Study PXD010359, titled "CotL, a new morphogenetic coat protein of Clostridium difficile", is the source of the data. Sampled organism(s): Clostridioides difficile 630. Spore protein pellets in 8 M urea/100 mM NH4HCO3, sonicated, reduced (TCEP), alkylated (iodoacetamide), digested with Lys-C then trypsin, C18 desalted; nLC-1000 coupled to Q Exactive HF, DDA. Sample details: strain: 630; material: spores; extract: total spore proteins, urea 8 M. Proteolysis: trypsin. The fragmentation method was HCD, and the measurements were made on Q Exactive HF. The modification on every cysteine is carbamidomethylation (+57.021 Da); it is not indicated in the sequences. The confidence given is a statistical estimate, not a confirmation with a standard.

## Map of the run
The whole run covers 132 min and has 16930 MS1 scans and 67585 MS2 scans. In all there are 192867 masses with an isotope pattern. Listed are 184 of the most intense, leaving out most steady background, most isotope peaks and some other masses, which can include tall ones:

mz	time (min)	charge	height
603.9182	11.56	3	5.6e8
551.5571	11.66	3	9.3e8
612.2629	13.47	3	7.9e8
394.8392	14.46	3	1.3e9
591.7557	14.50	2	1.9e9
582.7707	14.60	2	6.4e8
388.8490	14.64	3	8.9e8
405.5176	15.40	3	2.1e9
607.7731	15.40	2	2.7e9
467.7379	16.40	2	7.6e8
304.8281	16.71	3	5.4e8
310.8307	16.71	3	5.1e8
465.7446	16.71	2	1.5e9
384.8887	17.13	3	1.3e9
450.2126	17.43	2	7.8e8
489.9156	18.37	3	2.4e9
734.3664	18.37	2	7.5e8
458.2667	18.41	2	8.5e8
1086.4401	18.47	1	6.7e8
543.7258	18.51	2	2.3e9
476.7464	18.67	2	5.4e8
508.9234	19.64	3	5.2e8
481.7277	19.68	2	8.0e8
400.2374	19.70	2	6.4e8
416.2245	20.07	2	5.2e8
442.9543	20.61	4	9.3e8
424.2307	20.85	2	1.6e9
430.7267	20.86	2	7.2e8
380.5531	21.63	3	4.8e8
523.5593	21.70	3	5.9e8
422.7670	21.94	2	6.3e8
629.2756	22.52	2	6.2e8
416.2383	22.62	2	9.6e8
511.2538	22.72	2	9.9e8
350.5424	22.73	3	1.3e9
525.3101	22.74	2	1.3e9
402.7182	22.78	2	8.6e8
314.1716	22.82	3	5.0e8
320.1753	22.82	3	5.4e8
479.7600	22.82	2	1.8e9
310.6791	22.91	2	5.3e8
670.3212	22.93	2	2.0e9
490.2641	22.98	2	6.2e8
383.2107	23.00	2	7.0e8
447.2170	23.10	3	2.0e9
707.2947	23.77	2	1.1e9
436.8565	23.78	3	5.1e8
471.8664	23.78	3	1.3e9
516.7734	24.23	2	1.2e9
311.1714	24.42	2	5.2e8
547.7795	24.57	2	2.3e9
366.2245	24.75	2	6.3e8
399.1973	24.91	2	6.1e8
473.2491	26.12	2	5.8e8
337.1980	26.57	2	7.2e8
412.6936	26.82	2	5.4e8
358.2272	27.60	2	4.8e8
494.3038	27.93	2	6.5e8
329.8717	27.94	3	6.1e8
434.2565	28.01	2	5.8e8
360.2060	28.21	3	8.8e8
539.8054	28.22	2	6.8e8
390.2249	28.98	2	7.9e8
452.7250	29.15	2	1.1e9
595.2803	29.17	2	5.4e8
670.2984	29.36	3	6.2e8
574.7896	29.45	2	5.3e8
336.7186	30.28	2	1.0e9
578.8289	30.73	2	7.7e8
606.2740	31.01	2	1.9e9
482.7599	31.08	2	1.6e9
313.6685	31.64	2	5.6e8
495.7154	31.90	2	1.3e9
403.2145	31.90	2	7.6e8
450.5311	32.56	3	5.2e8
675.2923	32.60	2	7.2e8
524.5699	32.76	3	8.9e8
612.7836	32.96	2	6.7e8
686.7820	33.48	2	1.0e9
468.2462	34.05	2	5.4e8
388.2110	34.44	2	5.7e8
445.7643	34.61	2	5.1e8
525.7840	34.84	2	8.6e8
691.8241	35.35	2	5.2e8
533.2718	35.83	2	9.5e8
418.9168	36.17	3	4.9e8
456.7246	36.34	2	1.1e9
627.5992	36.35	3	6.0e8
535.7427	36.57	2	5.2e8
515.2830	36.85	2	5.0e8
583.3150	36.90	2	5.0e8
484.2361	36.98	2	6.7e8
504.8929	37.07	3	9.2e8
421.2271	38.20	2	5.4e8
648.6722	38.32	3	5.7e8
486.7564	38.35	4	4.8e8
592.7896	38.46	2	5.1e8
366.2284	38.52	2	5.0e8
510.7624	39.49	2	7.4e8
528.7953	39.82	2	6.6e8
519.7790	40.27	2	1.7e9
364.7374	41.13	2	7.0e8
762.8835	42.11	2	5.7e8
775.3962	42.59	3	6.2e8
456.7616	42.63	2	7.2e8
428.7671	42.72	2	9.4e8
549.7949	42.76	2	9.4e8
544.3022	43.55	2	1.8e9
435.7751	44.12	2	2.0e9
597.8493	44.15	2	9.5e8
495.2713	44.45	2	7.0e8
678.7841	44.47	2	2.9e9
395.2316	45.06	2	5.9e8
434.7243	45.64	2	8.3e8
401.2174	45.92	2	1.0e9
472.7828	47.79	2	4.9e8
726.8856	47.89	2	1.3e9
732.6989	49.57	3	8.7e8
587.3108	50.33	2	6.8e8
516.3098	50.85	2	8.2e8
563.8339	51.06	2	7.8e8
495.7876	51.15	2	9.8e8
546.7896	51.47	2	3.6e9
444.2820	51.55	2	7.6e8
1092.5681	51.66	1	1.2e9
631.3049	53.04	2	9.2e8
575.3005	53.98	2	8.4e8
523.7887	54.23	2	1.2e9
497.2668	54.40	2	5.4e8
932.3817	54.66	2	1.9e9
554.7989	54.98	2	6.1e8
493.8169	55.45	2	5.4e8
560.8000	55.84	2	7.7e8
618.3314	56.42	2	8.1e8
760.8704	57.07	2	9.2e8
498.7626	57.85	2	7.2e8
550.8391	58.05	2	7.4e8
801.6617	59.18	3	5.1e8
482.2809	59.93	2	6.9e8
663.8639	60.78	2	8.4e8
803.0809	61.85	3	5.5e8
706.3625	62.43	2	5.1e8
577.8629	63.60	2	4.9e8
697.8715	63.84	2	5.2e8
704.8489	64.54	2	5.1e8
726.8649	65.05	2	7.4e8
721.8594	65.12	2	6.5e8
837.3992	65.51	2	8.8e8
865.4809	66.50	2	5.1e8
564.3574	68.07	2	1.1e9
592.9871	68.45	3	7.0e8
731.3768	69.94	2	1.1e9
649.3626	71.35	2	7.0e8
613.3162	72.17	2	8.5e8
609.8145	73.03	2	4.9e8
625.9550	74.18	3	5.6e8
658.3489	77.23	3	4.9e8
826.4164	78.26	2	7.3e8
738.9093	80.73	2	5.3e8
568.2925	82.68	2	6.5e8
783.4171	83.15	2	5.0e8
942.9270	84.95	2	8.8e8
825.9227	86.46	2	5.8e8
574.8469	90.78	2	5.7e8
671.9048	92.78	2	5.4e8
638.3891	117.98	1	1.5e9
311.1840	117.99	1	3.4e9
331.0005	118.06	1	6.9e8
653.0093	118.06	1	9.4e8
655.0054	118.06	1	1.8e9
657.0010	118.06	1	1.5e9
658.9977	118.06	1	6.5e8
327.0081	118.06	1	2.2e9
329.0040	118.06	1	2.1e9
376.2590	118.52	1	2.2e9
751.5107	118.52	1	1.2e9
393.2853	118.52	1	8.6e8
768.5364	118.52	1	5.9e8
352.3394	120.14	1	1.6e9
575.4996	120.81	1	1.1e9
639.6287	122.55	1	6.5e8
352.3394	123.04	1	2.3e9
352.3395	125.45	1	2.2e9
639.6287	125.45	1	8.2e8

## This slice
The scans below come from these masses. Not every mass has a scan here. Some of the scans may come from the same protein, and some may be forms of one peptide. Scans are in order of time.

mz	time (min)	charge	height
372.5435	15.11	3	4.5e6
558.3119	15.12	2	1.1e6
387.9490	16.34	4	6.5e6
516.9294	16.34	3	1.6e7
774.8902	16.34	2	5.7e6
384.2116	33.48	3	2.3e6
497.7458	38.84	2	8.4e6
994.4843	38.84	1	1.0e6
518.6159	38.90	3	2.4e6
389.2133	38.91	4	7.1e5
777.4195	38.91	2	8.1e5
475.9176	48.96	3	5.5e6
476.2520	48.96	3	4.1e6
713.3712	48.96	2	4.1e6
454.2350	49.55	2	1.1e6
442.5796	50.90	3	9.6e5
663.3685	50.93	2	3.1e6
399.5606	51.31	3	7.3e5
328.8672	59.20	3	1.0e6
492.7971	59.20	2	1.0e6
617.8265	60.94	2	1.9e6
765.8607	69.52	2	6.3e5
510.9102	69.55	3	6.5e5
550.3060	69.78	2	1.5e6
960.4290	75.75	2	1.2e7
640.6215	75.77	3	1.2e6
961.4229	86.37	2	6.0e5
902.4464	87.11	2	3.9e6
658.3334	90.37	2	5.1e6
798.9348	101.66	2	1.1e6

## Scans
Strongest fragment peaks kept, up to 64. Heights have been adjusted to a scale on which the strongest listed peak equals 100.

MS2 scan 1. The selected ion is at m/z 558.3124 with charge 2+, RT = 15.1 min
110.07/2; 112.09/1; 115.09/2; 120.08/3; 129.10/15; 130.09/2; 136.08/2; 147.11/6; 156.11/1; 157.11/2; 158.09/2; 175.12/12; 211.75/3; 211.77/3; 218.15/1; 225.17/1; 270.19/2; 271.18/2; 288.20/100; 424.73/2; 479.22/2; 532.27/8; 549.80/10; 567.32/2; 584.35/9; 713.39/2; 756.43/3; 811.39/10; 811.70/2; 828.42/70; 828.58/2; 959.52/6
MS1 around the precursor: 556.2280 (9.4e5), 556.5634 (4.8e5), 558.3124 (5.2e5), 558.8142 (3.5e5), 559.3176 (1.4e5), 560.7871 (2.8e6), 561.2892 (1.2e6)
Ion assignments:
m/z 175.12: y1 +R
m/z 288.20: y2 +L
m/z 532.27: y4 +ED
m/z 959.52: y8
m/z 270.19: b2 +RI
m/z 584.35: b5 +AKD
m/z 713.39: b6 +E
m/z 828.42: b7 +D
m/z 157.11: y1-H2O
m/z 158.09: y1-NH3
m/z 271.18: y2-NH3
m/z 567.32: b5-NH3
m/z 811.39: b7-NH3
m/z 549.80: precursor-NH3++
m/z 112.09: Imm-R-NH3
Possible sequences:
#1 RIAKDEDLR 99%
Protein: 37-kD nucleoid-associated bacterial protein (CD630_10610, Q18AR5)

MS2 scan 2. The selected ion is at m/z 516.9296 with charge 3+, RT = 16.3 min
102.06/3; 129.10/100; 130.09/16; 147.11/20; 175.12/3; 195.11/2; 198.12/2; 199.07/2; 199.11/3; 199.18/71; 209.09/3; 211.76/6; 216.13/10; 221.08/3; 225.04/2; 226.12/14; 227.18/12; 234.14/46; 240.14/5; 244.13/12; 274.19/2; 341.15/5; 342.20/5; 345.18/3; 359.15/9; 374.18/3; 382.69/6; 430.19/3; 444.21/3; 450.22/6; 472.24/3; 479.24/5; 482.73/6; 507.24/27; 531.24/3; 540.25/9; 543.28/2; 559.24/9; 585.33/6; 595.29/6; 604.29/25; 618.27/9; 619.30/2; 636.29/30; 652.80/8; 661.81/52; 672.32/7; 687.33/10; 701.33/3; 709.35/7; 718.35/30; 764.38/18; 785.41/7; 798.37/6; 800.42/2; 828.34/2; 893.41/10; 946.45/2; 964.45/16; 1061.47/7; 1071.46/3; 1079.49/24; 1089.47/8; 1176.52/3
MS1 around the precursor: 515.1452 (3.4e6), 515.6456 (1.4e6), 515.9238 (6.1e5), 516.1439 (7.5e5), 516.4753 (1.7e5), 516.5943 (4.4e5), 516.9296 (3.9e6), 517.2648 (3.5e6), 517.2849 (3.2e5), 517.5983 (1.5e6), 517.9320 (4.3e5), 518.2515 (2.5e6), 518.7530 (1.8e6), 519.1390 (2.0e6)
Ion assignments:
m/z 147.11: y1 +K
m/z 234.14: y2 +S
m/z 450.22: y4 +SE
m/z 507.24: y5 +G
m/z 636.29: y6 +E
m/z 764.38: y7 +K
m/z 382.69: y7++
m/z 893.41: y8 +E
m/z 964.45: y9 +A
m/z 482.73: y9++
m/z 1079.49: y10 +D
m/z 540.25: y10++
m/z 604.29: y11++ +K
m/z 661.81: y12++ +D
m/z 718.35: y13++ +L
m/z 479.24: y13+++
m/z 227.18: b2 +LL
m/z 342.20: b3 +D
m/z 585.33: b5 +KD
m/z 785.41: b7 +AE
m/z 129.10: y1-H2O
m/z 130.09: y1-NH3
m/z 216.13: y2-H2O
m/z 345.18: y3-H2O
m/z 618.27: y6-H2O
m/z 374.18: y7-NH3++
m/z 946.45: y9-H2O
m/z 1061.47: y10-H2O
m/z 531.24: y10-H2O++
m/z 595.29: y11-H2O++
m/z 652.80: y12-H2O++
m/z 709.35: y13-H2O++
m/z 199.18: a2
m/z 244.13: internal-DK
m/z 359.15: internal-DKD
m/z 430.19: internal-DKDA
m/z 444.21: internal-KDAE
m/z 472.24: internal-LDKD
m/z 102.06: Imm-E
Possible sequences:
#1 LLDKDAEKEGSESK 99%
Protein: 37-kD nucleoid-associated bacterial protein (CD630_10610, Q18AR5)

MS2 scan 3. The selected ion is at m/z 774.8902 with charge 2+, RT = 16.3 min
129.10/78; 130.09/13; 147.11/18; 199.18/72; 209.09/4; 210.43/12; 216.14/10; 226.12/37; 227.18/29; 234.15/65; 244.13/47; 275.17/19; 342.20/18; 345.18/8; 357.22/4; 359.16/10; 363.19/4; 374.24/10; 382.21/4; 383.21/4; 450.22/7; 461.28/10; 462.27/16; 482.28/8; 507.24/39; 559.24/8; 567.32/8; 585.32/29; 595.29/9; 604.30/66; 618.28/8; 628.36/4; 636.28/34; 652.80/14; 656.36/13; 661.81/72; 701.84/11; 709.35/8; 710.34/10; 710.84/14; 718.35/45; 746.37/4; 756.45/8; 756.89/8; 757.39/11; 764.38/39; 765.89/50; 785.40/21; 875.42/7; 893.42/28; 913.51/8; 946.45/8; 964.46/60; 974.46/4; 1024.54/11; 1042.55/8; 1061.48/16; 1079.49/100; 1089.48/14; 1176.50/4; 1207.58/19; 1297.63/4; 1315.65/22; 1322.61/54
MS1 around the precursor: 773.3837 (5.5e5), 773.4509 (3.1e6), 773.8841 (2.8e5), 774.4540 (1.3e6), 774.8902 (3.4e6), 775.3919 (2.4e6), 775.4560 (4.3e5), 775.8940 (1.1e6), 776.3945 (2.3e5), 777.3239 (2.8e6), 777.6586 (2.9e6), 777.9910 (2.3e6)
Same neutral mass as scan 2, at another charge and at about the same time. The peaks in common include that scan's y6, y7, y8, y9, y10, y11++, y12++ and y13++.
Ion assignments:
m/z 147.11: y1 +K
m/z 234.15: y2 +S
m/z 363.19: y3 +E
m/z 450.22: y4 +S
m/z 507.24: y5 +G
m/z 636.28: y6 +E
m/z 764.38: y7 +K
m/z 893.42: y8 +E
m/z 964.46: y9 +A
m/z 1079.49: y10 +D
m/z 1207.58: y11 +K
m/z 604.30: y11++
m/z 1322.61: y12 +D
m/z 661.81: y12++
m/z 718.35: y13++ +L
m/z 227.18: b2 +LL
m/z 342.20: b3 +D
m/z 585.32: b5 +KD
m/z 656.36: b6 +A
m/z 785.40: b7 +E
m/z 913.51: b8 +K
m/z 1315.65: b12
m/z 701.84: b13++ +S
m/z 129.10: y1-H2O
m/z 130.09: y1-NH3
m/z 216.14: y2-H2O
m/z 345.18: y3-H2O
m/z 746.37: y7-H2O
m/z 875.42: y8-H2O
m/z 946.45: y9-H2O
m/z 1061.48: y10-H2O
m/z 595.29: y11-H2O++
m/z 652.80: y12-H2O++
m/z 709.35: y13-H2O++
m/z 567.32: b5-H2O
m/z 1024.54: b9-H2O
m/z 1297.63: b12-H2O
m/z 199.18: a2
m/z 765.89: precursor-H2O++
m/z 244.13: internal-DK
m/z 357.22: internal-LDK
m/z 359.16: internal-DKD
Possible sequences:
#1 LLDKDAEKEGSESK 99%
Protein: 37-kD nucleoid-associated bacterial protein (CD630_10610, Q18AR5)

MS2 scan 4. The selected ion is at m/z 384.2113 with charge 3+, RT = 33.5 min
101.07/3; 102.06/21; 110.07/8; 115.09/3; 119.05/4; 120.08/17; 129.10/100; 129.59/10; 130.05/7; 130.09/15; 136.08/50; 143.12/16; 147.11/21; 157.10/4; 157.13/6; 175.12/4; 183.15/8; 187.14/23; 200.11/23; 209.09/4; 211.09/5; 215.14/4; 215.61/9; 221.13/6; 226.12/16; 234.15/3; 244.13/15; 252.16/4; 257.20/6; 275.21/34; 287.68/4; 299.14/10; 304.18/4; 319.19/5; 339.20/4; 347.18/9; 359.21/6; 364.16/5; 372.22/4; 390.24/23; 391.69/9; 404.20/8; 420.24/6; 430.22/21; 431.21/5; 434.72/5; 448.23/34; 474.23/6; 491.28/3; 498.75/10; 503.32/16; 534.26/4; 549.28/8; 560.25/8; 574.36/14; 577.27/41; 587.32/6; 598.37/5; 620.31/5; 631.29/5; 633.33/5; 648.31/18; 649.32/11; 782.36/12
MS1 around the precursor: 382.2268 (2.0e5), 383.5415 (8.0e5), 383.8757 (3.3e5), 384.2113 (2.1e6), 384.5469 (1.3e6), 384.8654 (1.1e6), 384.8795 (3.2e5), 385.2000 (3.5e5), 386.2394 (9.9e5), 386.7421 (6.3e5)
Ion assignments:
m/z 147.11: y1 +K
m/z 275.21: y2 +K
m/z 390.24: y3 +D
m/z 503.32: y4 +I
m/z 252.16: y4++
m/z 534.26: b5
m/z 129.10: y1-H2O
m/z 130.09: y1-NH3
m/z 257.20: y2-H2O
m/z 129.59: y2-NH3++
m/z 372.22: y3-H2O
m/z 143.12: a2
m/z 102.06: Imm-E
m/z 120.08: Imm-F
Possible sequences:
#1 GIESFNIDKK 70%
Protein: a variant or close relative of 37-kD nucleoid-associated bacterial protein (CD630_10610, Q18AR5), if the peptide is right

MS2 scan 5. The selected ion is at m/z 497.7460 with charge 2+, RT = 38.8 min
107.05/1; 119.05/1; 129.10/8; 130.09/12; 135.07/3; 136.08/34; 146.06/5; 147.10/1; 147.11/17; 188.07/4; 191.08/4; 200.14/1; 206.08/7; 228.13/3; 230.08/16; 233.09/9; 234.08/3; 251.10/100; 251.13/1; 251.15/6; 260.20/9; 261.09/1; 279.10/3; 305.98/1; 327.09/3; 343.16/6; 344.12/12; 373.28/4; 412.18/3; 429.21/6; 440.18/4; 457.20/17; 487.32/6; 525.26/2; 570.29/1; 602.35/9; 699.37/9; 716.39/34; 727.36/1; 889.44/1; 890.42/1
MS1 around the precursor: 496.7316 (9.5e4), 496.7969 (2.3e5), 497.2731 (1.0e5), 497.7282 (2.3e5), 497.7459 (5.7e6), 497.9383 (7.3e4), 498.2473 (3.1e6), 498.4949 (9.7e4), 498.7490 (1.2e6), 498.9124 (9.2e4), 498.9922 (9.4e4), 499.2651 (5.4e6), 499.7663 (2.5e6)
Ion assignments:
m/z 147.11: y1 +K
m/z 260.20: y2 +I
m/z 373.28: y3 +L
m/z 487.32: y4 +N
m/z 602.35: y5 +D
m/z 716.39: y6 +N
m/z 279.10: b2 +DY
m/z 129.10: y1-H2O
m/z 130.09: y1-NH3
m/z 699.37: y6-NH3
m/z 261.09: b2-H2O
m/z 251.10: a2
m/z 200.14: internal-NL-CO
m/z 228.13: internal-NL
m/z 230.08: internal-ND
m/z 343.16: internal-DNL
m/z 344.12: internal-NDN
m/z 457.20: internal-NDNL
m/z 136.08: Imm-Y
Possible sequences:
#1 DYNDNLIK 98%
Protein: 37-kD nucleoid-associated bacterial protein (CD630_10610, Q18AR5)

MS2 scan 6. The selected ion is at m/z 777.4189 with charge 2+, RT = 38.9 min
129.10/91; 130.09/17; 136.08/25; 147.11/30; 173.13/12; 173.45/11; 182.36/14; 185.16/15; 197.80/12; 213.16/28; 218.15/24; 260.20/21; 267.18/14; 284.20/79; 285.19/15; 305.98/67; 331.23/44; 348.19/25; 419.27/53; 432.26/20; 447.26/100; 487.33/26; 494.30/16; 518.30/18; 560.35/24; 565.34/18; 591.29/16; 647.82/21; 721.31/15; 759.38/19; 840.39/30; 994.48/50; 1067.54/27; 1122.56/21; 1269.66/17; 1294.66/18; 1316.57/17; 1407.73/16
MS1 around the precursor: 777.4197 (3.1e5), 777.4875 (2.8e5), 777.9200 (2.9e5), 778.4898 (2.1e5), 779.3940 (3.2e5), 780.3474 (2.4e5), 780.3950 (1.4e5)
Relative to scan 5, the neutral mass is about 559.35 Da heavier. The peaks in common include scan 5's y1, y2 and y4.
Ion assignments:
m/z 147.11: y1 +K
m/z 260.20: y2 +I
m/z 487.33: y4 +NL
m/z 994.48: y8
m/z 1122.56: y9 +K
m/z 1269.66: y10 +F
m/z 285.19: b3 +KGV
m/z 432.26: b4 +F
m/z 560.35: b5 +K
m/z 1067.54: b9
m/z 591.29: b10++ +N
m/z 1294.66: b11 +L
m/z 647.82: b11++
m/z 1407.73: b12 +I
m/z 129.10: y1-H2O
m/z 130.09: y1-NH3
m/z 267.18: b3-H2O
m/z 136.08: Imm-Y
Possible sequences:
#1 KGVFKDYNDNLIK 99%
Protein: 37-kD nucleoid-associated bacterial protein (CD630_10610, Q18AR5)

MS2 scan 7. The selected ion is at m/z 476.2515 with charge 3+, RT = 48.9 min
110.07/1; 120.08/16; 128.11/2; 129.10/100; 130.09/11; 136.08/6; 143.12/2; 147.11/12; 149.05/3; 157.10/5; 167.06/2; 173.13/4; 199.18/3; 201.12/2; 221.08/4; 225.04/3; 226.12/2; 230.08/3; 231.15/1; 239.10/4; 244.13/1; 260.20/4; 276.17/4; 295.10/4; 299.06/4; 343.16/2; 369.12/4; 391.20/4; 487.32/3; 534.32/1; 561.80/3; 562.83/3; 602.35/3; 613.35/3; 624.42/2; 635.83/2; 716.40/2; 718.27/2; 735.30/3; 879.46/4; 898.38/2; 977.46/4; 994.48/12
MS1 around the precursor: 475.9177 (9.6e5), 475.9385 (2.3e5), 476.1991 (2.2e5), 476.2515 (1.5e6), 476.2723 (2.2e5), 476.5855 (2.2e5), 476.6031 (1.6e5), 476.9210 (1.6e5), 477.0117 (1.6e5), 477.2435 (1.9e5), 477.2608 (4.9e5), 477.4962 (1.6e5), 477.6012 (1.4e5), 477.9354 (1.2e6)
Ion assignments:
m/z 147.11: y1 +K
m/z 260.20: y2 +I
m/z 487.32: y4 +NL
m/z 602.35: y5 +D
m/z 716.40: y6 +N
m/z 879.46: y7 +Y
m/z 994.48: y8 +D
m/z 561.80: y9++ +K
m/z 157.10: b2 +GV
m/z 130.09: y1-NH3
m/z 977.46: y8-NH3
m/z 129.10: a2
m/z 276.17: a3
m/z 230.08: internal-ND
m/z 244.13: internal-KD
m/z 343.16: internal-DNL
m/z 391.20: internal-FKD
m/z 120.08: Imm-F
m/z 136.08: Imm-Y
Possible sequences:
#1 GVFKDYNDNLIK via the M+1 peak 99%
Protein: 37-kD nucleoid-associated bacterial protein (CD630_10610, Q18AR5)

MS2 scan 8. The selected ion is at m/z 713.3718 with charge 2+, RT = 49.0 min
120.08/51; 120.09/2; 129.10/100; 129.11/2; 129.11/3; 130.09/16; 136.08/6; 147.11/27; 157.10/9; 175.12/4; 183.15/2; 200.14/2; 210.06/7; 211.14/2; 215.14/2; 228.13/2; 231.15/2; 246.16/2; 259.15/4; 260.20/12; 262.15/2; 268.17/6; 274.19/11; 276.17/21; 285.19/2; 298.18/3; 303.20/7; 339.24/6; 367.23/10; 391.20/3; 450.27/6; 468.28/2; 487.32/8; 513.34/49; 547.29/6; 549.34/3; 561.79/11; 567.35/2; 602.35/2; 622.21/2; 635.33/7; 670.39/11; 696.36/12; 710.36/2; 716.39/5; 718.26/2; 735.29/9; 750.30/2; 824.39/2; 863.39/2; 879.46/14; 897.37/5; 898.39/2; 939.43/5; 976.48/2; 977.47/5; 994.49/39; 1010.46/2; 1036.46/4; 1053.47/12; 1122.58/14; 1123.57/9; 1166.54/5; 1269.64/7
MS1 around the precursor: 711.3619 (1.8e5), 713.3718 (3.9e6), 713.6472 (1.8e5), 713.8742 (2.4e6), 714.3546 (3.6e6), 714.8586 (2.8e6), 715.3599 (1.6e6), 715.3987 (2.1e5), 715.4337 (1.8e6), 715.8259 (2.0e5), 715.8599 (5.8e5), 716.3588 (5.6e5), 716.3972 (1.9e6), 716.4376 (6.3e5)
Relative to scan 6, the neutral mass is about 128.09 Da lighter. Shared peaks include that scan's y1, y2, y4, y8, y9 and y10. Shifted by that mass: scan 6's b3 to 157.10 (b2 here), b9 to 939.43 (b8 here).
Ion assignments:
m/z 147.11: y1 +K
m/z 260.20: y2 +I
m/z 487.32: y4 +NL
m/z 602.35: y5 +D
m/z 716.39: y6 +N
m/z 879.46: y7 +Y
m/z 994.49: y8 +D
m/z 1122.58: y9 +K
m/z 561.79: y9++
m/z 1269.64: y10 +F
m/z 635.33: y10++
m/z 157.10: b2 +GV
m/z 547.29: b5 +FKD
m/z 710.36: b6 +Y
m/z 824.39: b7 +N
m/z 939.43: b8 +D
m/z 1053.47: b9 +N
m/z 1166.54: b10 +L
m/z 130.09: y1-NH3
m/z 976.48: y8-H2O
m/z 977.47: y8-NH3
m/z 129.10: a2
m/z 276.17: a3
m/z 200.14: internal-NL-CO
m/z 228.13: internal-NL
m/z 391.20: internal-FKD
m/z 120.08: Imm-F
m/z 136.08: Imm-Y
Possible sequences:
#1 GVFKDYNDNLIK 99%
Protein: 37-kD nucleoid-associated bacterial protein (CD630_10610, Q18AR5)

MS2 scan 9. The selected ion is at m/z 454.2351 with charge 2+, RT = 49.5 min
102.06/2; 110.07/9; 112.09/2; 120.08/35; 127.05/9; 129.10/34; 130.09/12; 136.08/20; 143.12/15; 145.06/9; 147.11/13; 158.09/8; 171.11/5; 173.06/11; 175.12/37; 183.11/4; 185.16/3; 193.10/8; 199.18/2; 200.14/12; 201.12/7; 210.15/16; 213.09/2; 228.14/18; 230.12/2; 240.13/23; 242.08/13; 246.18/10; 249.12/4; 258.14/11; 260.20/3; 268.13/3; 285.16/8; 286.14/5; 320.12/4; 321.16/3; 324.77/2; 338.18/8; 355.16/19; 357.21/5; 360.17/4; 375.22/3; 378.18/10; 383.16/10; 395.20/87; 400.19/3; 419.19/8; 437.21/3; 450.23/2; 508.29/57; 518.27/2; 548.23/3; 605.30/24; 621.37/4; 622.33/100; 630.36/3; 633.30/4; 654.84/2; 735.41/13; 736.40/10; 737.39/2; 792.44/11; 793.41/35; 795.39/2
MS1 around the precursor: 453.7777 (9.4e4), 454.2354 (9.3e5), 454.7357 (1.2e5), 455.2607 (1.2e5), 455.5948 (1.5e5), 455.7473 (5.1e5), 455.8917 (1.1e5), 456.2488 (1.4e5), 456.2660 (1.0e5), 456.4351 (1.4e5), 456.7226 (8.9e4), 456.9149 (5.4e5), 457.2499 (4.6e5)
Ion assignments:
m/z 175.12: y1 +R
m/z 338.18: y2 +Y
m/z 395.20: y3 +G
m/z 508.29: y4 +I
m/z 622.33: y5 +N
m/z 735.41: y6 +L
m/z 792.44: y7 +G
m/z 173.06: b2 +N[Deamidated]G
m/z 286.14: b3 +L
m/z 400.19: b4 +N
m/z 158.09: y1-NH3
m/z 321.16: y2-NH3
m/z 378.18: y3-NH3
m/z 605.30: y5-NH3
m/z 268.13: b3-H2O
m/z 383.16: b4-NH3
m/z 145.06: a2
m/z 258.14: a3
m/z 143.12: internal-GL-CO
m/z 171.11: internal-GL
m/z 200.14: internal-LN-CO
m/z 228.14: internal-LN
m/z 285.16: internal-GLN
m/z 112.09: Imm-R-NH3
m/z 136.08: Imm-Y
Possible sequences:
#1 N[Deamidated]GLNIGYR 98%
Protein: Probable dual-specificity RNA methyltransferase RlmN (rlmN, Q182S0)

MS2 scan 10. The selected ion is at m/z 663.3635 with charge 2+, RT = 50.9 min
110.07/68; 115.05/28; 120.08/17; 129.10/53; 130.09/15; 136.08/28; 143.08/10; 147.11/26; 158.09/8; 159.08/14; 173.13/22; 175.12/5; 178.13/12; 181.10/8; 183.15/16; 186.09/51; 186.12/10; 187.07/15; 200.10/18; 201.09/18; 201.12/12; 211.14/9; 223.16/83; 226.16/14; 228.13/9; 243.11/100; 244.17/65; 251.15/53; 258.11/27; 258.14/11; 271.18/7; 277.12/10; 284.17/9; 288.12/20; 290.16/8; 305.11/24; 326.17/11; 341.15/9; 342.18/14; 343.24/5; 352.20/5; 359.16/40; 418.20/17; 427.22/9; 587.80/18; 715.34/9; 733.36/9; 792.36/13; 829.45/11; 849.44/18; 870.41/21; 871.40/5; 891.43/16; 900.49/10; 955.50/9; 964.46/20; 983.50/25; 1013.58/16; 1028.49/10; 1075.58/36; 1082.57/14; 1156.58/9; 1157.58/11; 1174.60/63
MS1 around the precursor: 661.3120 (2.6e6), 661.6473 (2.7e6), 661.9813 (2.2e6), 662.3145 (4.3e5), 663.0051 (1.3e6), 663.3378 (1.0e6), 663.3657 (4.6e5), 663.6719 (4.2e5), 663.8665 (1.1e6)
Ion assignments:
m/z 147.11: y1 +K
m/z 244.17: y2 +P
m/z 343.24: y3 +V
m/z 1075.58: y10
m/z 251.15: b2 +HI
m/z 352.20: b3 +T
m/z 870.41: b8
m/z 983.50: b9 +I
m/z 1082.57: b10 +V
m/z 129.10: y1-H2O
m/z 130.09: y1-NH3
m/z 226.16: y2-H2O
m/z 223.16: a2
m/z 955.50: a9
m/z 110.07: Imm-H
Possible sequences:
#1 HITLSTCGIVPK 99%
Protein: Probable dual-specificity RNA methyltransferase RlmN (rlmN, Q182S0)

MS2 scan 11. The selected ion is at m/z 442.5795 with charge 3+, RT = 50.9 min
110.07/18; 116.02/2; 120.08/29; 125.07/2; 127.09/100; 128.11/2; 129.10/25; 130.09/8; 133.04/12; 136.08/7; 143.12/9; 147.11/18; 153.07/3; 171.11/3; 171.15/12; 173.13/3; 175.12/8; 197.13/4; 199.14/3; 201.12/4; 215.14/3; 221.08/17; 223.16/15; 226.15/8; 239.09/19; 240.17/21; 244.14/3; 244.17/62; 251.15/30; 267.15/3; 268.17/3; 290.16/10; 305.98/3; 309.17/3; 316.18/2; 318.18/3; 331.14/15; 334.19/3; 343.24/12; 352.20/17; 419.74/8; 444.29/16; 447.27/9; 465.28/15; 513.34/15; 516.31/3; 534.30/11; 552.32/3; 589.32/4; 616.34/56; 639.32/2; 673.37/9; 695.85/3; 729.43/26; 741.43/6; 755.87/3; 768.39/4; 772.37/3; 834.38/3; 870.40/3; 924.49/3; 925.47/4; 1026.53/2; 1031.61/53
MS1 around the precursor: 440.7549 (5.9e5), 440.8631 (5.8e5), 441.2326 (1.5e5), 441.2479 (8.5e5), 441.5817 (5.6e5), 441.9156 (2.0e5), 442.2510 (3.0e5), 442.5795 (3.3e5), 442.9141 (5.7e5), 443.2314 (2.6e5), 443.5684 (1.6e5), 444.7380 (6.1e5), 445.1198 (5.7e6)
Same neutral mass as scan 10, at another charge and at about the same time. Recurring here: scan 10's b2, b3, y1, y2 and y3.
Ion assignments:
m/z 147.11: y1 +K
m/z 244.17: y2 +P
m/z 343.24: y3 +V
m/z 513.34: y5 +GI
m/z 673.37: y6 +C
m/z 251.15: b2 +HI
m/z 352.20: b3 +T
m/z 465.28: b4 +L
m/z 552.32: b5 +S
m/z 129.10: y1-H2O
m/z 130.09: y1-NH3
m/z 226.15: y2-H2O
m/z 334.19: b3-H2O
m/z 447.27: b4-H2O
m/z 534.30: b5-H2O
m/z 318.18: b6-H2O++
m/z 223.16: a2
m/z 331.14: internal-CGI
m/z 110.07: Imm-H
m/z 133.04: Imm-C(cam)
Possible sequences:
#1 HITLSTCGIVPK 99%
Protein: Probable dual-specificity RNA methyltransferase RlmN (rlmN, Q182S0)

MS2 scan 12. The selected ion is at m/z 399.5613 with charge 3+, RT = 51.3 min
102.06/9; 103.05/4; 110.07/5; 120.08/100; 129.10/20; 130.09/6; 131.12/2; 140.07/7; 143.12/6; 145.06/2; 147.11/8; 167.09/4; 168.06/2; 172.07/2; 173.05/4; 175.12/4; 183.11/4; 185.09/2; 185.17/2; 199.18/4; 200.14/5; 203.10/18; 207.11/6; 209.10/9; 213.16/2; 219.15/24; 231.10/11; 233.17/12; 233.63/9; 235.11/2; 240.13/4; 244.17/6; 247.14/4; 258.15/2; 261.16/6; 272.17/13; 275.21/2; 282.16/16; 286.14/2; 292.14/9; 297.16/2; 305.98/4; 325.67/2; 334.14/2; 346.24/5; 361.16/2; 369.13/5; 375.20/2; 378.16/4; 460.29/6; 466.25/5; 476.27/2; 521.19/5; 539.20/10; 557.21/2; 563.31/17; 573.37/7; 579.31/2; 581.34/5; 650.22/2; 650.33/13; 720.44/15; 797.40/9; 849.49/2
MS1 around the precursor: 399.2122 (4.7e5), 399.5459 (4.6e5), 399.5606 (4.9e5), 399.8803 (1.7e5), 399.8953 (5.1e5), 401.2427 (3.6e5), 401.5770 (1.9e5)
Ion assignments:
m/z 147.11: y1 +K
m/z 275.21: y2 +K
m/z 346.24: y3 +A
m/z 460.29: y4 +N
m/z 573.37: y5 +L
m/z 720.44: y6 +F
m/z 849.49: y7 +E
m/z 247.14: b2 +FV
m/z 129.10: y1-H2O
m/z 130.09: y1-NH3
m/z 219.15: a2
m/z 375.20: internal-FLN
m/z 378.16: internal-TEF
m/z 102.06: Imm-E
m/z 120.08: Imm-F
Possible sequences:
#1 FVTEFLNAKK 99%
Protein: 37-kD nucleoid-associated bacterial protein (CD630_10610, Q18AR5)

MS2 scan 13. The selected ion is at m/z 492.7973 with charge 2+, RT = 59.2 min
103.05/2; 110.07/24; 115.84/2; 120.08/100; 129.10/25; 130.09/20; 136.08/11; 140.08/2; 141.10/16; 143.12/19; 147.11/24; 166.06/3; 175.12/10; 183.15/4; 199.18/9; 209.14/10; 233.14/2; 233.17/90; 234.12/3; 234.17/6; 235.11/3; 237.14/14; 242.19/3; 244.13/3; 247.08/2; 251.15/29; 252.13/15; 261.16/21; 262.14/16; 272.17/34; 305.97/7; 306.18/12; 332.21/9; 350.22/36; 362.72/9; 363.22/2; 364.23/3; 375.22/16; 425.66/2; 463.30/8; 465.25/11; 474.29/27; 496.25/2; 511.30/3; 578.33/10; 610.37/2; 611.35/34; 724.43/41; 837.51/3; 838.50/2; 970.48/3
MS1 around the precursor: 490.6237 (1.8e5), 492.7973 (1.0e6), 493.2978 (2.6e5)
Ion assignments:
m/z 147.11: y1 +K
m/z 262.14: y2 +D
m/z 375.22: y3 +L
m/z 474.29: y4 +V
m/z 611.35: y5 +H
m/z 306.18: y5++
m/z 724.43: y6 +I
m/z 362.72: y6++
m/z 837.51: y7 +I
m/z 261.16: b2 +FI
m/z 511.30: b4 +IH
m/z 610.37: b5 +V
m/z 129.10: y1-H2O
m/z 130.09: y1-NH3
m/z 244.13: y2-H2O
m/z 233.17: a2
m/z 251.15: internal-IH
m/z 350.22: internal-IHV
m/z 364.23: internal-IIH
m/z 463.30: internal-IIHV
m/z 465.25: internal-HVLD
m/z 110.07: Imm-H
m/z 120.08: Imm-F
Possible sequences:
#1 FIIHVLDK 99%
Protein: 37-kD nucleoid-associated bacterial protein (CD630_10610, Q18AR5)

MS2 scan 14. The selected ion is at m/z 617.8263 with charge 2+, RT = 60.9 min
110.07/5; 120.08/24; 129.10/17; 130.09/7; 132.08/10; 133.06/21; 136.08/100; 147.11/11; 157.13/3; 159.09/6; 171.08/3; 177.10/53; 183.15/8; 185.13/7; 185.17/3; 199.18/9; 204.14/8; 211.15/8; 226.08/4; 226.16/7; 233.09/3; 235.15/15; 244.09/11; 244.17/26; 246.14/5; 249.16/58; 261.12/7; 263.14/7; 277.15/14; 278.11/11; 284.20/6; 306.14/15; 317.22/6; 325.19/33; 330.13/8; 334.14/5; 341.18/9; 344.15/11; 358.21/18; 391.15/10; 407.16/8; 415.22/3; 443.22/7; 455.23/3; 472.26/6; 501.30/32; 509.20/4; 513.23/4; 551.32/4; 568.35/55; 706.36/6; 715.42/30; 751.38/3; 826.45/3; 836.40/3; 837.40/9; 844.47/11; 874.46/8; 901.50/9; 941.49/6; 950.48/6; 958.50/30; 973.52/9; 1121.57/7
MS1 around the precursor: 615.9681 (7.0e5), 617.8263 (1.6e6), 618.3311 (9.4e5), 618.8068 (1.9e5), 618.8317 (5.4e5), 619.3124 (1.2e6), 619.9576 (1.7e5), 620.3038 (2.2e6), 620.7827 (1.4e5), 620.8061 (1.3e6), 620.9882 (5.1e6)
Ion assignments:
m/z 147.11: y1 +K
m/z 244.17: y2 +P
m/z 358.21: y3 +N
m/z 568.35: y5 +PL
m/z 715.42: y6 +F
m/z 844.47: y7 +E
m/z 958.50: y8 +N
m/z 1121.57: y9 +Y
m/z 277.15: b2 +IY
m/z 129.10: y1-H2O
m/z 130.09: y1-NH3
m/z 226.16: y2-H2O
m/z 341.18: y3-NH3
m/z 551.32: y5-NH3
m/z 826.45: y7-H2O
m/z 941.49: y8-NH3
m/z 249.16: a2
m/z 183.15: internal-PL-CO
m/z 211.15: internal-PL
m/z 226.08: internal-NE-H2O
m/z 244.09: internal-NE
m/z 278.11: internal-YN
m/z 325.19: internal-PLN
m/z 407.16: internal-YNE
m/z 472.26: internal-FPLN
m/z 120.08: Imm-F
m/z 136.08: Imm-Y
Possible sequences:
#1 IYNEFPLNPK 99%
Protein: Transcriptional regulator, AraC family (CD630_19960, Q187V9)

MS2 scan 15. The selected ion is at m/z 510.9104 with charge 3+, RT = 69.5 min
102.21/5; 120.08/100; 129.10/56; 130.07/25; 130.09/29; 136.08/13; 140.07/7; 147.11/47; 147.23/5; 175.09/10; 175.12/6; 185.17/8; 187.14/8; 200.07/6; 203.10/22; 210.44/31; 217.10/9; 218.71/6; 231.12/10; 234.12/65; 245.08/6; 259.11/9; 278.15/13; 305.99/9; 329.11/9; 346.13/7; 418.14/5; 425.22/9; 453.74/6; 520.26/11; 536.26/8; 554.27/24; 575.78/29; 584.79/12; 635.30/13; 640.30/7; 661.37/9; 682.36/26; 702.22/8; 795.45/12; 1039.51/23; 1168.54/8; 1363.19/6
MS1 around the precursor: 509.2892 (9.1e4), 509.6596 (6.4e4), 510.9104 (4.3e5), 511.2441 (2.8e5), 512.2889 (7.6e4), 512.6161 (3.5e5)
Ion assignments:
m/z 147.11: y1 +K
m/z 278.15: y2 +M
m/z 425.22: y3 +F
m/z 554.27: y4 +E
m/z 682.36: y5 +K
m/z 795.45: y6 +L
m/z 1039.51: y8 +DE
m/z 520.26: y8++
m/z 1168.54: y9 +E
m/z 584.79: y9++
m/z 635.30: y10++ +T
m/z 129.10: y1-H2O
m/z 130.09: y1-NH3
m/z 536.26: y4-H2O
m/z 453.74: y7-H2O++
m/z 575.78: y9-H2O++
m/z 234.12: a2
m/z 245.08: internal-ED
m/z 346.13: internal-TED
m/z 120.08: Imm-F
Possible sequences:
#1 NFTEDELKEFMK 99%
Protein: Probable dual-specificity RNA methyltransferase RlmN (rlmN, Q182S0)

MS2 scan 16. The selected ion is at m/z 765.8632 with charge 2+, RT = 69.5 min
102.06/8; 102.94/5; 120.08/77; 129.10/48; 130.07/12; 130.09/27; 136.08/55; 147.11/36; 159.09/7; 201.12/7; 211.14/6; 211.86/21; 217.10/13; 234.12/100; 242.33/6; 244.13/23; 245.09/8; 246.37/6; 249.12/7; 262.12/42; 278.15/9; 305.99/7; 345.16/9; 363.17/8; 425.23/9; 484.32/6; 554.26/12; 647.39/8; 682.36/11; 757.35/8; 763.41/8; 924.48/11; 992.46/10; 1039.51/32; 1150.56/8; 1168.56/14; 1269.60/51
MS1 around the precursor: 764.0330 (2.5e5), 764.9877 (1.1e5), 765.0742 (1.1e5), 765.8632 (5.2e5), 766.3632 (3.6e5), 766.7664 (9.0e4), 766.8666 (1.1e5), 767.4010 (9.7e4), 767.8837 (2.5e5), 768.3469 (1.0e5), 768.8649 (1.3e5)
Same neutral mass as scan 15, at another charge and at about the same time. Recurring here: scan 15's y1, y2, y3, y4, y5, y8 and y9.
Ion assignments:
m/z 147.11: y1 +K
m/z 278.15: y2 +M
m/z 425.23: y3 +F
m/z 554.26: y4 +E
m/z 682.36: y5 +K
m/z 924.48: y7 +EL
m/z 1039.51: y8 +D
m/z 1168.56: y9 +E
m/z 1269.60: y10 +T
m/z 262.12: b2 +NF
m/z 363.17: b3 +T
m/z 129.10: y1-H2O
m/z 130.09: y1-NH3
m/z 1150.56: y9-H2O
m/z 245.09: b2-NH3
m/z 345.16: b3-H2O
m/z 234.12: a2
m/z 757.35: precursor-NH3++
m/z 249.12: internal-FT
m/z 102.06: Imm-E
m/z 120.08: Imm-F
Possible sequences:
#1 NFTEDELKEFMK 99%
Protein: Probable dual-specificity RNA methyltransferase RlmN (rlmN, Q182S0)

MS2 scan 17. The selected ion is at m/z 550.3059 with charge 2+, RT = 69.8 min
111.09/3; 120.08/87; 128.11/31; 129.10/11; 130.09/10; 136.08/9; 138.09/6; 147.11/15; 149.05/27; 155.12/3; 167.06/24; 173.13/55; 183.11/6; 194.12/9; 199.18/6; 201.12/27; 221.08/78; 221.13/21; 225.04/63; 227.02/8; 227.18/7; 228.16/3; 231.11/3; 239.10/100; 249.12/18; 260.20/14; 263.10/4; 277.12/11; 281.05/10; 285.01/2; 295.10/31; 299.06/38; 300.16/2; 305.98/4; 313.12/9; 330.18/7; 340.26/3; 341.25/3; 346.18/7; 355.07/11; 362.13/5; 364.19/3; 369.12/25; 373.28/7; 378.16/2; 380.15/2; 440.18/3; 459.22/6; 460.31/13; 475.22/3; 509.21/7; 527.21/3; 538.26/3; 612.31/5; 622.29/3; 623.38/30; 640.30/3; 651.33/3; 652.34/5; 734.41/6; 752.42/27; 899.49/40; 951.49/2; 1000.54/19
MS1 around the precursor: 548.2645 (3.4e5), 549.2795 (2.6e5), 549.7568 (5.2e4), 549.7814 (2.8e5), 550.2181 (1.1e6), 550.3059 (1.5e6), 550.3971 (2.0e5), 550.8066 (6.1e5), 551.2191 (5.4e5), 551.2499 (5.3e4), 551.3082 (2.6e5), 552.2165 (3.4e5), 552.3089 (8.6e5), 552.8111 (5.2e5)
Ion assignments:
m/z 147.11: y1 +K
m/z 260.20: y2 +I
m/z 373.28: y3 +L
m/z 460.31: y4 +S
m/z 623.38: y5 +Y
m/z 752.42: y6 +E
m/z 899.49: y7 +F
m/z 1000.54: y8 +T
m/z 201.12: b2 +VT
m/z 640.30: b5 +FEY
m/z 129.10: y1-H2O
m/z 130.09: y1-NH3
m/z 734.41: y6-H2O
m/z 183.11: b2-H2O
m/z 330.18: b3-H2O
m/z 459.22: b4-H2O
m/z 622.29: b5-H2O
m/z 173.13: a2
m/z 612.31: a5
m/z 346.18: internal-YSL-H2O
m/z 362.13: internal-EYS-H2O
m/z 364.19: internal-YSL
m/z 378.16: internal-TFE
m/z 380.15: internal-EYS
m/z 440.18: internal-FEY
m/z 527.21: internal-FEYS
m/z 120.08: Imm-F
m/z 136.08: Imm-Y
Possible sequences:
#1 VTFEYSLIK 99%
Protein: Probable dual-specificity RNA methyltransferase RlmN (rlmN, Q182S0)

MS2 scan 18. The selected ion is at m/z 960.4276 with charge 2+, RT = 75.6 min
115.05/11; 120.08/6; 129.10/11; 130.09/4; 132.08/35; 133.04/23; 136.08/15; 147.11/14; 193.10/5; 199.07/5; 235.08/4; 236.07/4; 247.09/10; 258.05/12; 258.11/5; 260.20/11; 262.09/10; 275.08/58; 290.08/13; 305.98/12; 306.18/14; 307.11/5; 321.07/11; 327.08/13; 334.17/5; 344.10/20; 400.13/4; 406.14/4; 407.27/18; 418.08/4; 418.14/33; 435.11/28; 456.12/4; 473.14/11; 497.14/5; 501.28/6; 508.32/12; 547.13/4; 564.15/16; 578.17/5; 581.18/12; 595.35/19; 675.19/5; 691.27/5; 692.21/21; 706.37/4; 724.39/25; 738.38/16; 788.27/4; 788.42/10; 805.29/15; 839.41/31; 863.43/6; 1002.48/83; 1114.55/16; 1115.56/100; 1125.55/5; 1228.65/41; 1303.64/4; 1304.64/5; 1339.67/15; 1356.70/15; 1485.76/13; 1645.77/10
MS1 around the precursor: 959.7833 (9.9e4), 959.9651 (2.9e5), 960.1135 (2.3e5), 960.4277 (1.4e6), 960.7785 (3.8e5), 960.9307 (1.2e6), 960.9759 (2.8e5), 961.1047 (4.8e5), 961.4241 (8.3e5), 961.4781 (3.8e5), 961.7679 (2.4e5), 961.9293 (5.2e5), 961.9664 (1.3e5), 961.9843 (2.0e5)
Ion assignments:
m/z 147.11: y1 +K
m/z 260.20: y2 +L
m/z 407.27: y3 +F
m/z 508.32: y4 +T
m/z 595.35: y5 +S
m/z 724.39: y6 +E
m/z 839.41: y7 +D
m/z 1002.48: y8 +Y
m/z 1115.56: y9 +I
m/z 1228.65: y10 +I
m/z 1356.70: y11 +Q
m/z 1485.76: y12 +E
m/z 1645.77: y13 +C
m/z 275.08: b2 +NC
m/z 435.11: b3 +C
m/z 564.15: b4 +E
m/z 692.21: b5 +Q
m/z 805.29: b6 +I
m/z 129.10: y1-H2O
m/z 130.09: y1-NH3
m/z 706.37: y6-H2O
m/z 1339.67: y11-NH3
m/z 258.05: b2-NH3
m/z 418.08: b3-NH3
m/z 547.13: b4-NH3
m/z 675.19: b5-NH3
m/z 788.27: b6-NH3
m/z 247.09: a2
m/z 258.11: internal-EQ
m/z 262.09: internal-CE-CO
m/z 290.08: internal-CE
m/z 321.07: internal-CC
m/z 400.13: internal-CEQ-H2O
m/z 418.14: internal-CEQ
m/z 578.17: internal-CCEQ
m/z 120.08: Imm-F
m/z 133.04: Imm-C(cam)
m/z 136.08: Imm-Y
Possible sequences:
#1 NCCEQIIYDESTFLK 99%
Protein: 37-kD nucleoid-associated bacterial protein (CD630_10610, Q18AR5)

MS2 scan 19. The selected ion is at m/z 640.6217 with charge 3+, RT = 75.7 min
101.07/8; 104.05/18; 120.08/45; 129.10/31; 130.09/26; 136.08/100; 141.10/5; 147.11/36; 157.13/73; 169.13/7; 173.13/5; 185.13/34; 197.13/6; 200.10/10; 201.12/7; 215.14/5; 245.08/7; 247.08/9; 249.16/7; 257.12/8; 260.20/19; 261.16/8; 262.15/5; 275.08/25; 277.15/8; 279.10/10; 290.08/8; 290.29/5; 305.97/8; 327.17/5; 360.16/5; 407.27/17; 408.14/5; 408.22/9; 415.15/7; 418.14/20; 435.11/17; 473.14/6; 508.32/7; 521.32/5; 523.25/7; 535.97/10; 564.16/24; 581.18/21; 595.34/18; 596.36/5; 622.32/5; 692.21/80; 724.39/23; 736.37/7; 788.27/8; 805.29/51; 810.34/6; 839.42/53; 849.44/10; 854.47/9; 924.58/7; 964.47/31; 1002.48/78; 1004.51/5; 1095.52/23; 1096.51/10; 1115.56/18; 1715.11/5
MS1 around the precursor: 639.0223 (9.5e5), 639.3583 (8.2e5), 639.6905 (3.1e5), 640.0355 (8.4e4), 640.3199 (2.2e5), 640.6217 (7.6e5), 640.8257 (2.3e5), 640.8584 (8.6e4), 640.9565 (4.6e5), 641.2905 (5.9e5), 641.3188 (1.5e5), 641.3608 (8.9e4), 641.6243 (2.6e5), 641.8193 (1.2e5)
Same neutral mass as scan 18, at another charge and at about the same time. The peaks in common include that scan's y2, y3, y4, y5, y6, y7, y8 and y9.
Ion assignments:
m/z 147.11: y1 +K
m/z 260.20: y2 +L
m/z 407.27: y3 +F
m/z 508.32: y4 +T
m/z 595.34: y5 +S
m/z 724.39: y6 +E
m/z 839.42: y7 +D
m/z 1002.48: y8 +Y
m/z 1115.56: y9 +I
m/z 275.08: b2 +NC
m/z 435.11: b3 +C
m/z 564.16: b4 +E
m/z 692.21: b5 +Q
m/z 805.29: b6 +I
m/z 129.10: y1-H2O
m/z 130.09: y1-NH3
m/z 788.27: b6-NH3
m/z 245.08: internal-DE
m/z 249.16: internal-IY-CO
m/z 277.15: internal-IY
m/z 279.10: internal-YD
m/z 290.08: internal-CE
m/z 408.14: internal-YDE
m/z 418.14: internal-CEQ
m/z 101.07: Imm-Q
m/z 120.08: Imm-F
m/z 136.08: Imm-Y
Possible sequences:
#1 NCCEQIIYDESTFLK 99%
Protein: 37-kD nucleoid-associated bacterial protein (CD630_10610, Q18AR5)

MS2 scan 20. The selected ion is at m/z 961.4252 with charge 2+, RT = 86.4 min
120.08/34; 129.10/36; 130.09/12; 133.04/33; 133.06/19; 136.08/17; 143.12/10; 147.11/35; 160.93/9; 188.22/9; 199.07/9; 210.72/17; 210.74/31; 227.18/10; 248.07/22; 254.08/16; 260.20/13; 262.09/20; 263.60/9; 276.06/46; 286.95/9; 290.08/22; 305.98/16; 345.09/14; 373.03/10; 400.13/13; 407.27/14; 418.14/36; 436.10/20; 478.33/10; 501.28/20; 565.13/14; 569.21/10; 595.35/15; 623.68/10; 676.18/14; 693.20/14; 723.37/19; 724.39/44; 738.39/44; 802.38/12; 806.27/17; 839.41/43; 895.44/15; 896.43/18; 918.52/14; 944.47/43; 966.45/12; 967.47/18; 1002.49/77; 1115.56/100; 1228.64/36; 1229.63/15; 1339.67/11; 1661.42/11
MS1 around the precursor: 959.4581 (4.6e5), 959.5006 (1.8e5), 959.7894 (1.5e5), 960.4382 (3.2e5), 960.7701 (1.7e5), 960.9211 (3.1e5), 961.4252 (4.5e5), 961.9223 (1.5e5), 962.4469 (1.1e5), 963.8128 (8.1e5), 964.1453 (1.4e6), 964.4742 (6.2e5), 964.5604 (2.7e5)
Ion assignments:
m/z 147.11: y1 +K
m/z 260.20: y2 +L
m/z 407.27: y3 +F
m/z 595.35: y5 +ST
m/z 724.39: y6 +E
m/z 839.41: y7 +D
m/z 1002.49: y8 +Y
m/z 1115.56: y9 +I
m/z 1228.64: y10 +I
m/z 276.06: b2 +N[Deamidated]C
m/z 436.10: b3 +C
m/z 565.13: b4 +E
m/z 693.20: b5 +Q
m/z 806.27: b6 +I
m/z 129.10: y1-H2O
m/z 130.09: y1-NH3
m/z 1339.67: y11-NH3
m/z 676.18: b5-NH3
m/z 248.07: a2
m/z 227.18: internal-II
m/z 262.09: internal-CE-CO
m/z 290.08: internal-CE
m/z 400.13: internal-CEQ-H2O
m/z 418.14: internal-CEQ
m/z 120.08: Imm-F
m/z 133.04: Imm-C(cam)
m/z 136.08: Imm-Y
Possible sequences:
#1 N[Deamidated]CCEQIIYDESTFLK via the M+1 peak 90%
Protein: 37-kD nucleoid-associated bacterial protein (CD630_10610, Q18AR5)

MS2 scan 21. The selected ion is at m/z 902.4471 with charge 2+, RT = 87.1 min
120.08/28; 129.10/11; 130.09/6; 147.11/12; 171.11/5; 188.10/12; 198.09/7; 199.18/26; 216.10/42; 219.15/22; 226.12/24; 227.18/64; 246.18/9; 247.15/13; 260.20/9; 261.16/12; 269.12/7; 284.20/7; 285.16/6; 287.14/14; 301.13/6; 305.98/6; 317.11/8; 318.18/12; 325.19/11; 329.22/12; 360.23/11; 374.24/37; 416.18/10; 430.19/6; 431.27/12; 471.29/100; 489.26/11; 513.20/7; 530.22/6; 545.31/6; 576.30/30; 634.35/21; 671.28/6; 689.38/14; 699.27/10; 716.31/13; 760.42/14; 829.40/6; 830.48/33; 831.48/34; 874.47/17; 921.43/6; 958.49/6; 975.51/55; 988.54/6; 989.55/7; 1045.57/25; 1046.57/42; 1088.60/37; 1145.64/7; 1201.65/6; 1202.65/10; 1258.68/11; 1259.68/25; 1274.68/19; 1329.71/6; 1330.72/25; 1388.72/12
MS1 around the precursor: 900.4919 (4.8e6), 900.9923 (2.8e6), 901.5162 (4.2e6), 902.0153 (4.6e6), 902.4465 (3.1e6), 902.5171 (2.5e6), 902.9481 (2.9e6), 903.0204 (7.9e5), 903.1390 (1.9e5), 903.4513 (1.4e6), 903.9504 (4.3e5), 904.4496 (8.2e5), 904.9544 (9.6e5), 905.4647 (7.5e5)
Ion assignments:
m/z 147.11: y1 +K
m/z 260.20: y2 +I
m/z 489.26: y4 +ND
m/z 576.30: y5 +S
m/z 689.38: y6 +L
m/z 760.42: y7 +A
m/z 874.47: y8 +N
m/z 975.51: y9 +T
m/z 1088.60: y10 +I
m/z 1274.68: y11 +W
m/z 1388.72: y12 +N
m/z 216.10: b2 +NT
m/z 287.14: b3 +A
m/z 416.18: b4 +E
m/z 530.22: b5 +N
m/z 716.31: b6 +W
m/z 129.10: y1-H2O
m/z 130.09: y1-NH3
m/z 958.49: y9-NH3
m/z 198.09: b2-H2O
m/z 269.12: b3-H2O
m/z 513.20: b5-NH3
m/z 699.27: b6-NH3
m/z 188.10: a2
m/z 317.11: internal-SND
Possible sequences:
#1 NTAENWITNALSNDIK 99%
Protein: 37-kD nucleoid-associated bacterial protein (CD630_10610, Q18AR5)
Likely also present: ILFVAGGVGSAPVYPQVK/2 at m/z 901.51, with b2 227.18, y2 246.18, b3 374.24, y4 471.29, y5 634.35, y7 830.48, y9 988.54, y10 1045.57, y12 1201.65, y13 1258.68

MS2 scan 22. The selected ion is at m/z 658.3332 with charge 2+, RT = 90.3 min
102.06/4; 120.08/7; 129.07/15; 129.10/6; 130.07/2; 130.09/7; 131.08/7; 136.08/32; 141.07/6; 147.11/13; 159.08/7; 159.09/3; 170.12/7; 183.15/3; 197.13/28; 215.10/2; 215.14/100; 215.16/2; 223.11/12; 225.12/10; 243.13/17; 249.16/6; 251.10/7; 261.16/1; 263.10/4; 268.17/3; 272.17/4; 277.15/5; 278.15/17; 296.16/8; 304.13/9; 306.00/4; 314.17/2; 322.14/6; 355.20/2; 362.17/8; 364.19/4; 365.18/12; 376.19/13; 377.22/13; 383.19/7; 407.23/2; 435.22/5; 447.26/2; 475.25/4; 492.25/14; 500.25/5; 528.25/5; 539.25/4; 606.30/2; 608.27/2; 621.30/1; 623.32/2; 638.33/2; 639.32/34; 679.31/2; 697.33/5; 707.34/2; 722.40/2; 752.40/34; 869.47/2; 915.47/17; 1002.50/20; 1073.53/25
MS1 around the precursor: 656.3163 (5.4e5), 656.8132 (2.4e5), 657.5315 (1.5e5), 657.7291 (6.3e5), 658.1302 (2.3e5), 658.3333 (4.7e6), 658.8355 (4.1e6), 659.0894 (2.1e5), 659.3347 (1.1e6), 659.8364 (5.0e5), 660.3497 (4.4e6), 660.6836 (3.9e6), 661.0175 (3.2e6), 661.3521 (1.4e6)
Ion assignments:
m/z 147.11: y1 +K
m/z 278.15: y2 +M
m/z 377.22: y3 +V
m/z 492.25: y4 +D
m/z 639.32: y5 +F
m/z 752.40: y6 +L
m/z 915.47: y7 +Y
m/z 1002.50: y8 +S
m/z 1073.53: y9 +A
m/z 243.13: b2 +EI
m/z 314.17: b3 +A
m/z 129.10: y1-H2O
m/z 130.09: y1-NH3
m/z 621.30: y5-H2O
m/z 225.12: b2-H2O
m/z 296.16: b3-H2O
m/z 383.19: b4-H2O
m/z 102.06: a1
m/z 215.14: a2
m/z 131.08: internal-AS-CO
m/z 141.07: internal-AS-H2O
m/z 159.08: internal-AS
m/z 215.10: internal-DV
m/z 223.11: internal-SY-CO
m/z 249.16: internal-YL-CO
m/z 251.10: internal-SY
m/z 261.16: internal-LF
m/z 263.10: internal-FD
m/z 277.15: internal-YL
m/z 304.13: internal-ASY-H2O
m/z 322.14: internal-ASY
m/z 362.17: internal-FDV
m/z 364.19: internal-SYL
m/z 376.19: internal-LFD
m/z 435.22: internal-IASY
m/z 475.25: internal-LFDV
m/z 539.25: internal-YLFD
m/z 120.08: Imm-F
m/z 136.08: Imm-Y
Possible sequences:
#1 EIASYLFDVMK 99%
Protein: 37-kD nucleoid-associated bacterial protein (CD630_10610, Q18AR5)

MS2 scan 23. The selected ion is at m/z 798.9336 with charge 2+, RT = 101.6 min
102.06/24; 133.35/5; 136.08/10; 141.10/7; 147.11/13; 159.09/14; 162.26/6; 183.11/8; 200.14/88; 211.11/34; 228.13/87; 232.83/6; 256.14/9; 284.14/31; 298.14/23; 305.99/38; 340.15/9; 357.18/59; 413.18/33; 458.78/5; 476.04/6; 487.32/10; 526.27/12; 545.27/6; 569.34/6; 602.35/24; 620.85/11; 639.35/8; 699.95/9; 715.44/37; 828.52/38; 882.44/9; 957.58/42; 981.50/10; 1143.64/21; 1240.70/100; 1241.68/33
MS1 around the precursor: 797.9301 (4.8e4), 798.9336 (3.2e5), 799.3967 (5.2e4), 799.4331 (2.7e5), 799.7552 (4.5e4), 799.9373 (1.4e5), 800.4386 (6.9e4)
Ion assignments:
m/z 147.11: y1 +K
m/z 487.32: y4 +QVI
m/z 602.35: y5 +D
m/z 715.44: y6 +L
m/z 828.52: y7 +I
m/z 1143.64: y9 +WE
m/z 1240.70: y10 +P
m/z 620.85: y10++
m/z 228.13: b2 +NL
m/z 357.18: b3 +E
m/z 882.44: b7
m/z 211.11: b2-NH3
m/z 340.15: b3-NH3
m/z 200.14: a2
m/z 256.14: internal-PW-CO
m/z 284.14: internal-PW
m/z 413.18: internal-EPW
m/z 526.27: internal-LEPW
m/z 639.35: internal-PWEIL
m/z 102.06: Imm-E
m/z 159.09: Imm-W
Possible sequences:
#1 NLEPWEILDQVIK 99%
Protein: Probable dual-specificity RNA methyltransferase RlmN (rlmN, Q182S0)

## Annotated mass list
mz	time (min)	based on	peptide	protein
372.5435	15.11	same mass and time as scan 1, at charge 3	RIAKDEDLR	37-kD nucleoid-associated bacterial protein (Q18AR5)
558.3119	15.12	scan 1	RIAKDEDLR	37-kD nucleoid-associated bacterial protein (Q18AR5)
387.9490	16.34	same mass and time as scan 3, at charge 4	LLDKDAEKEGSESK	37-kD nucleoid-associated bacterial protein (Q18AR5)
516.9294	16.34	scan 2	LLDKDAEKEGSESK	37-kD nucleoid-associated bacterial protein (Q18AR5)
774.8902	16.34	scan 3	LLDKDAEKEGSESK	37-kD nucleoid-associated bacterial protein (Q18AR5)
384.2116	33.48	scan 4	GIESFNIDKK (uncertain)	a variant or close relative of 37-kD nucleoid-associated bacterial protein (Q18AR5), if the peptide is right
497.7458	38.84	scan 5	DYNDNLIK	37-kD nucleoid-associated bacterial protein (Q18AR5)
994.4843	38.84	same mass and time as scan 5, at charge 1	DYNDNLIK	37-kD nucleoid-associated bacterial protein (Q18AR5)
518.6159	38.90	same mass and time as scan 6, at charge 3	KGVFKDYNDNLIK	37-kD nucleoid-associated bacterial protein (Q18AR5)
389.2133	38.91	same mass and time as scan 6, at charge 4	KGVFKDYNDNLIK	37-kD nucleoid-associated bacterial protein (Q18AR5)
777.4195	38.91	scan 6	KGVFKDYNDNLIK	37-kD nucleoid-associated bacterial protein (Q18AR5)
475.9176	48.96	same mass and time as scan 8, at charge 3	GVFKDYNDNLIK	37-kD nucleoid-associated bacterial protein (Q18AR5)
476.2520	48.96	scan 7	GVFKDYNDNLIK via the M+1 peak	37-kD nucleoid-associated bacterial protein (Q18AR5)
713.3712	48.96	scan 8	GVFKDYNDNLIK	37-kD nucleoid-associated bacterial protein (Q18AR5)
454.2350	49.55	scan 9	N[Deamidated]GLNIGYR	rlmN
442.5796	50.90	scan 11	HITLSTCGIVPK	rlmN
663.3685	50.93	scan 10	HITLSTCGIVPK	rlmN
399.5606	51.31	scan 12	FVTEFLNAKK	37-kD nucleoid-associated bacterial protein (Q18AR5)
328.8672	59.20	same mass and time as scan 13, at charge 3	FIIHVLDK	37-kD nucleoid-associated bacterial protein (Q18AR5)
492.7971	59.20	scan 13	FIIHVLDK	37-kD nucleoid-associated bacterial protein (Q18AR5)
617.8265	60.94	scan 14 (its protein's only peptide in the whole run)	IYNEFPLNPK	Transcriptional regulator, AraC family (Q187V9) (rests on one peptide)
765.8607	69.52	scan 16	NFTEDELKEFMK	rlmN
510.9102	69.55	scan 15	NFTEDELKEFMK	rlmN
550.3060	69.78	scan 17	VTFEYSLIK	rlmN
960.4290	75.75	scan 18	NCCEQIIYDESTFLK	37-kD nucleoid-associated bacterial protein (Q18AR5)
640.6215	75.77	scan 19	NCCEQIIYDESTFLK	37-kD nucleoid-associated bacterial protein (Q18AR5)
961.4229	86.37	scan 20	N[Deamidated]CCEQIIYDESTFLK via the M+1 peak	37-kD nucleoid-associated bacterial protein (Q18AR5)
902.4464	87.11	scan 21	NTAENWITNALSNDIK	37-kD nucleoid-associated bacterial protein (Q18AR5)
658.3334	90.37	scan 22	EIASYLFDVMK	37-kD nucleoid-associated bacterial protein (Q18AR5)
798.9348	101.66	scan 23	NLEPWEILDQVIK	rlmN

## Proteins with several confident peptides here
- Scans 1, 2, 3, 5, 6, 7, 8, 12, 13, 18, 19, 20, 21 and 22: 10 peptides of 37-kD nucleoid-associated bacterial protein (CD630_10610, Q18AR5). These scans cover residues 9-16, 44-80, 84-94, 175-198 and 211-226 of its 337 residues. Scan 4 may belong here too.
- Scans 9, 10, 11, 15, 16, 17 and 23: 5 peptides of Probable dual-specificity RNA methyltransferase RlmN (rlmN, Q182S0). These scans cover residues 10-21, 131-143, 181-200 and 255-263 of its 343 residues.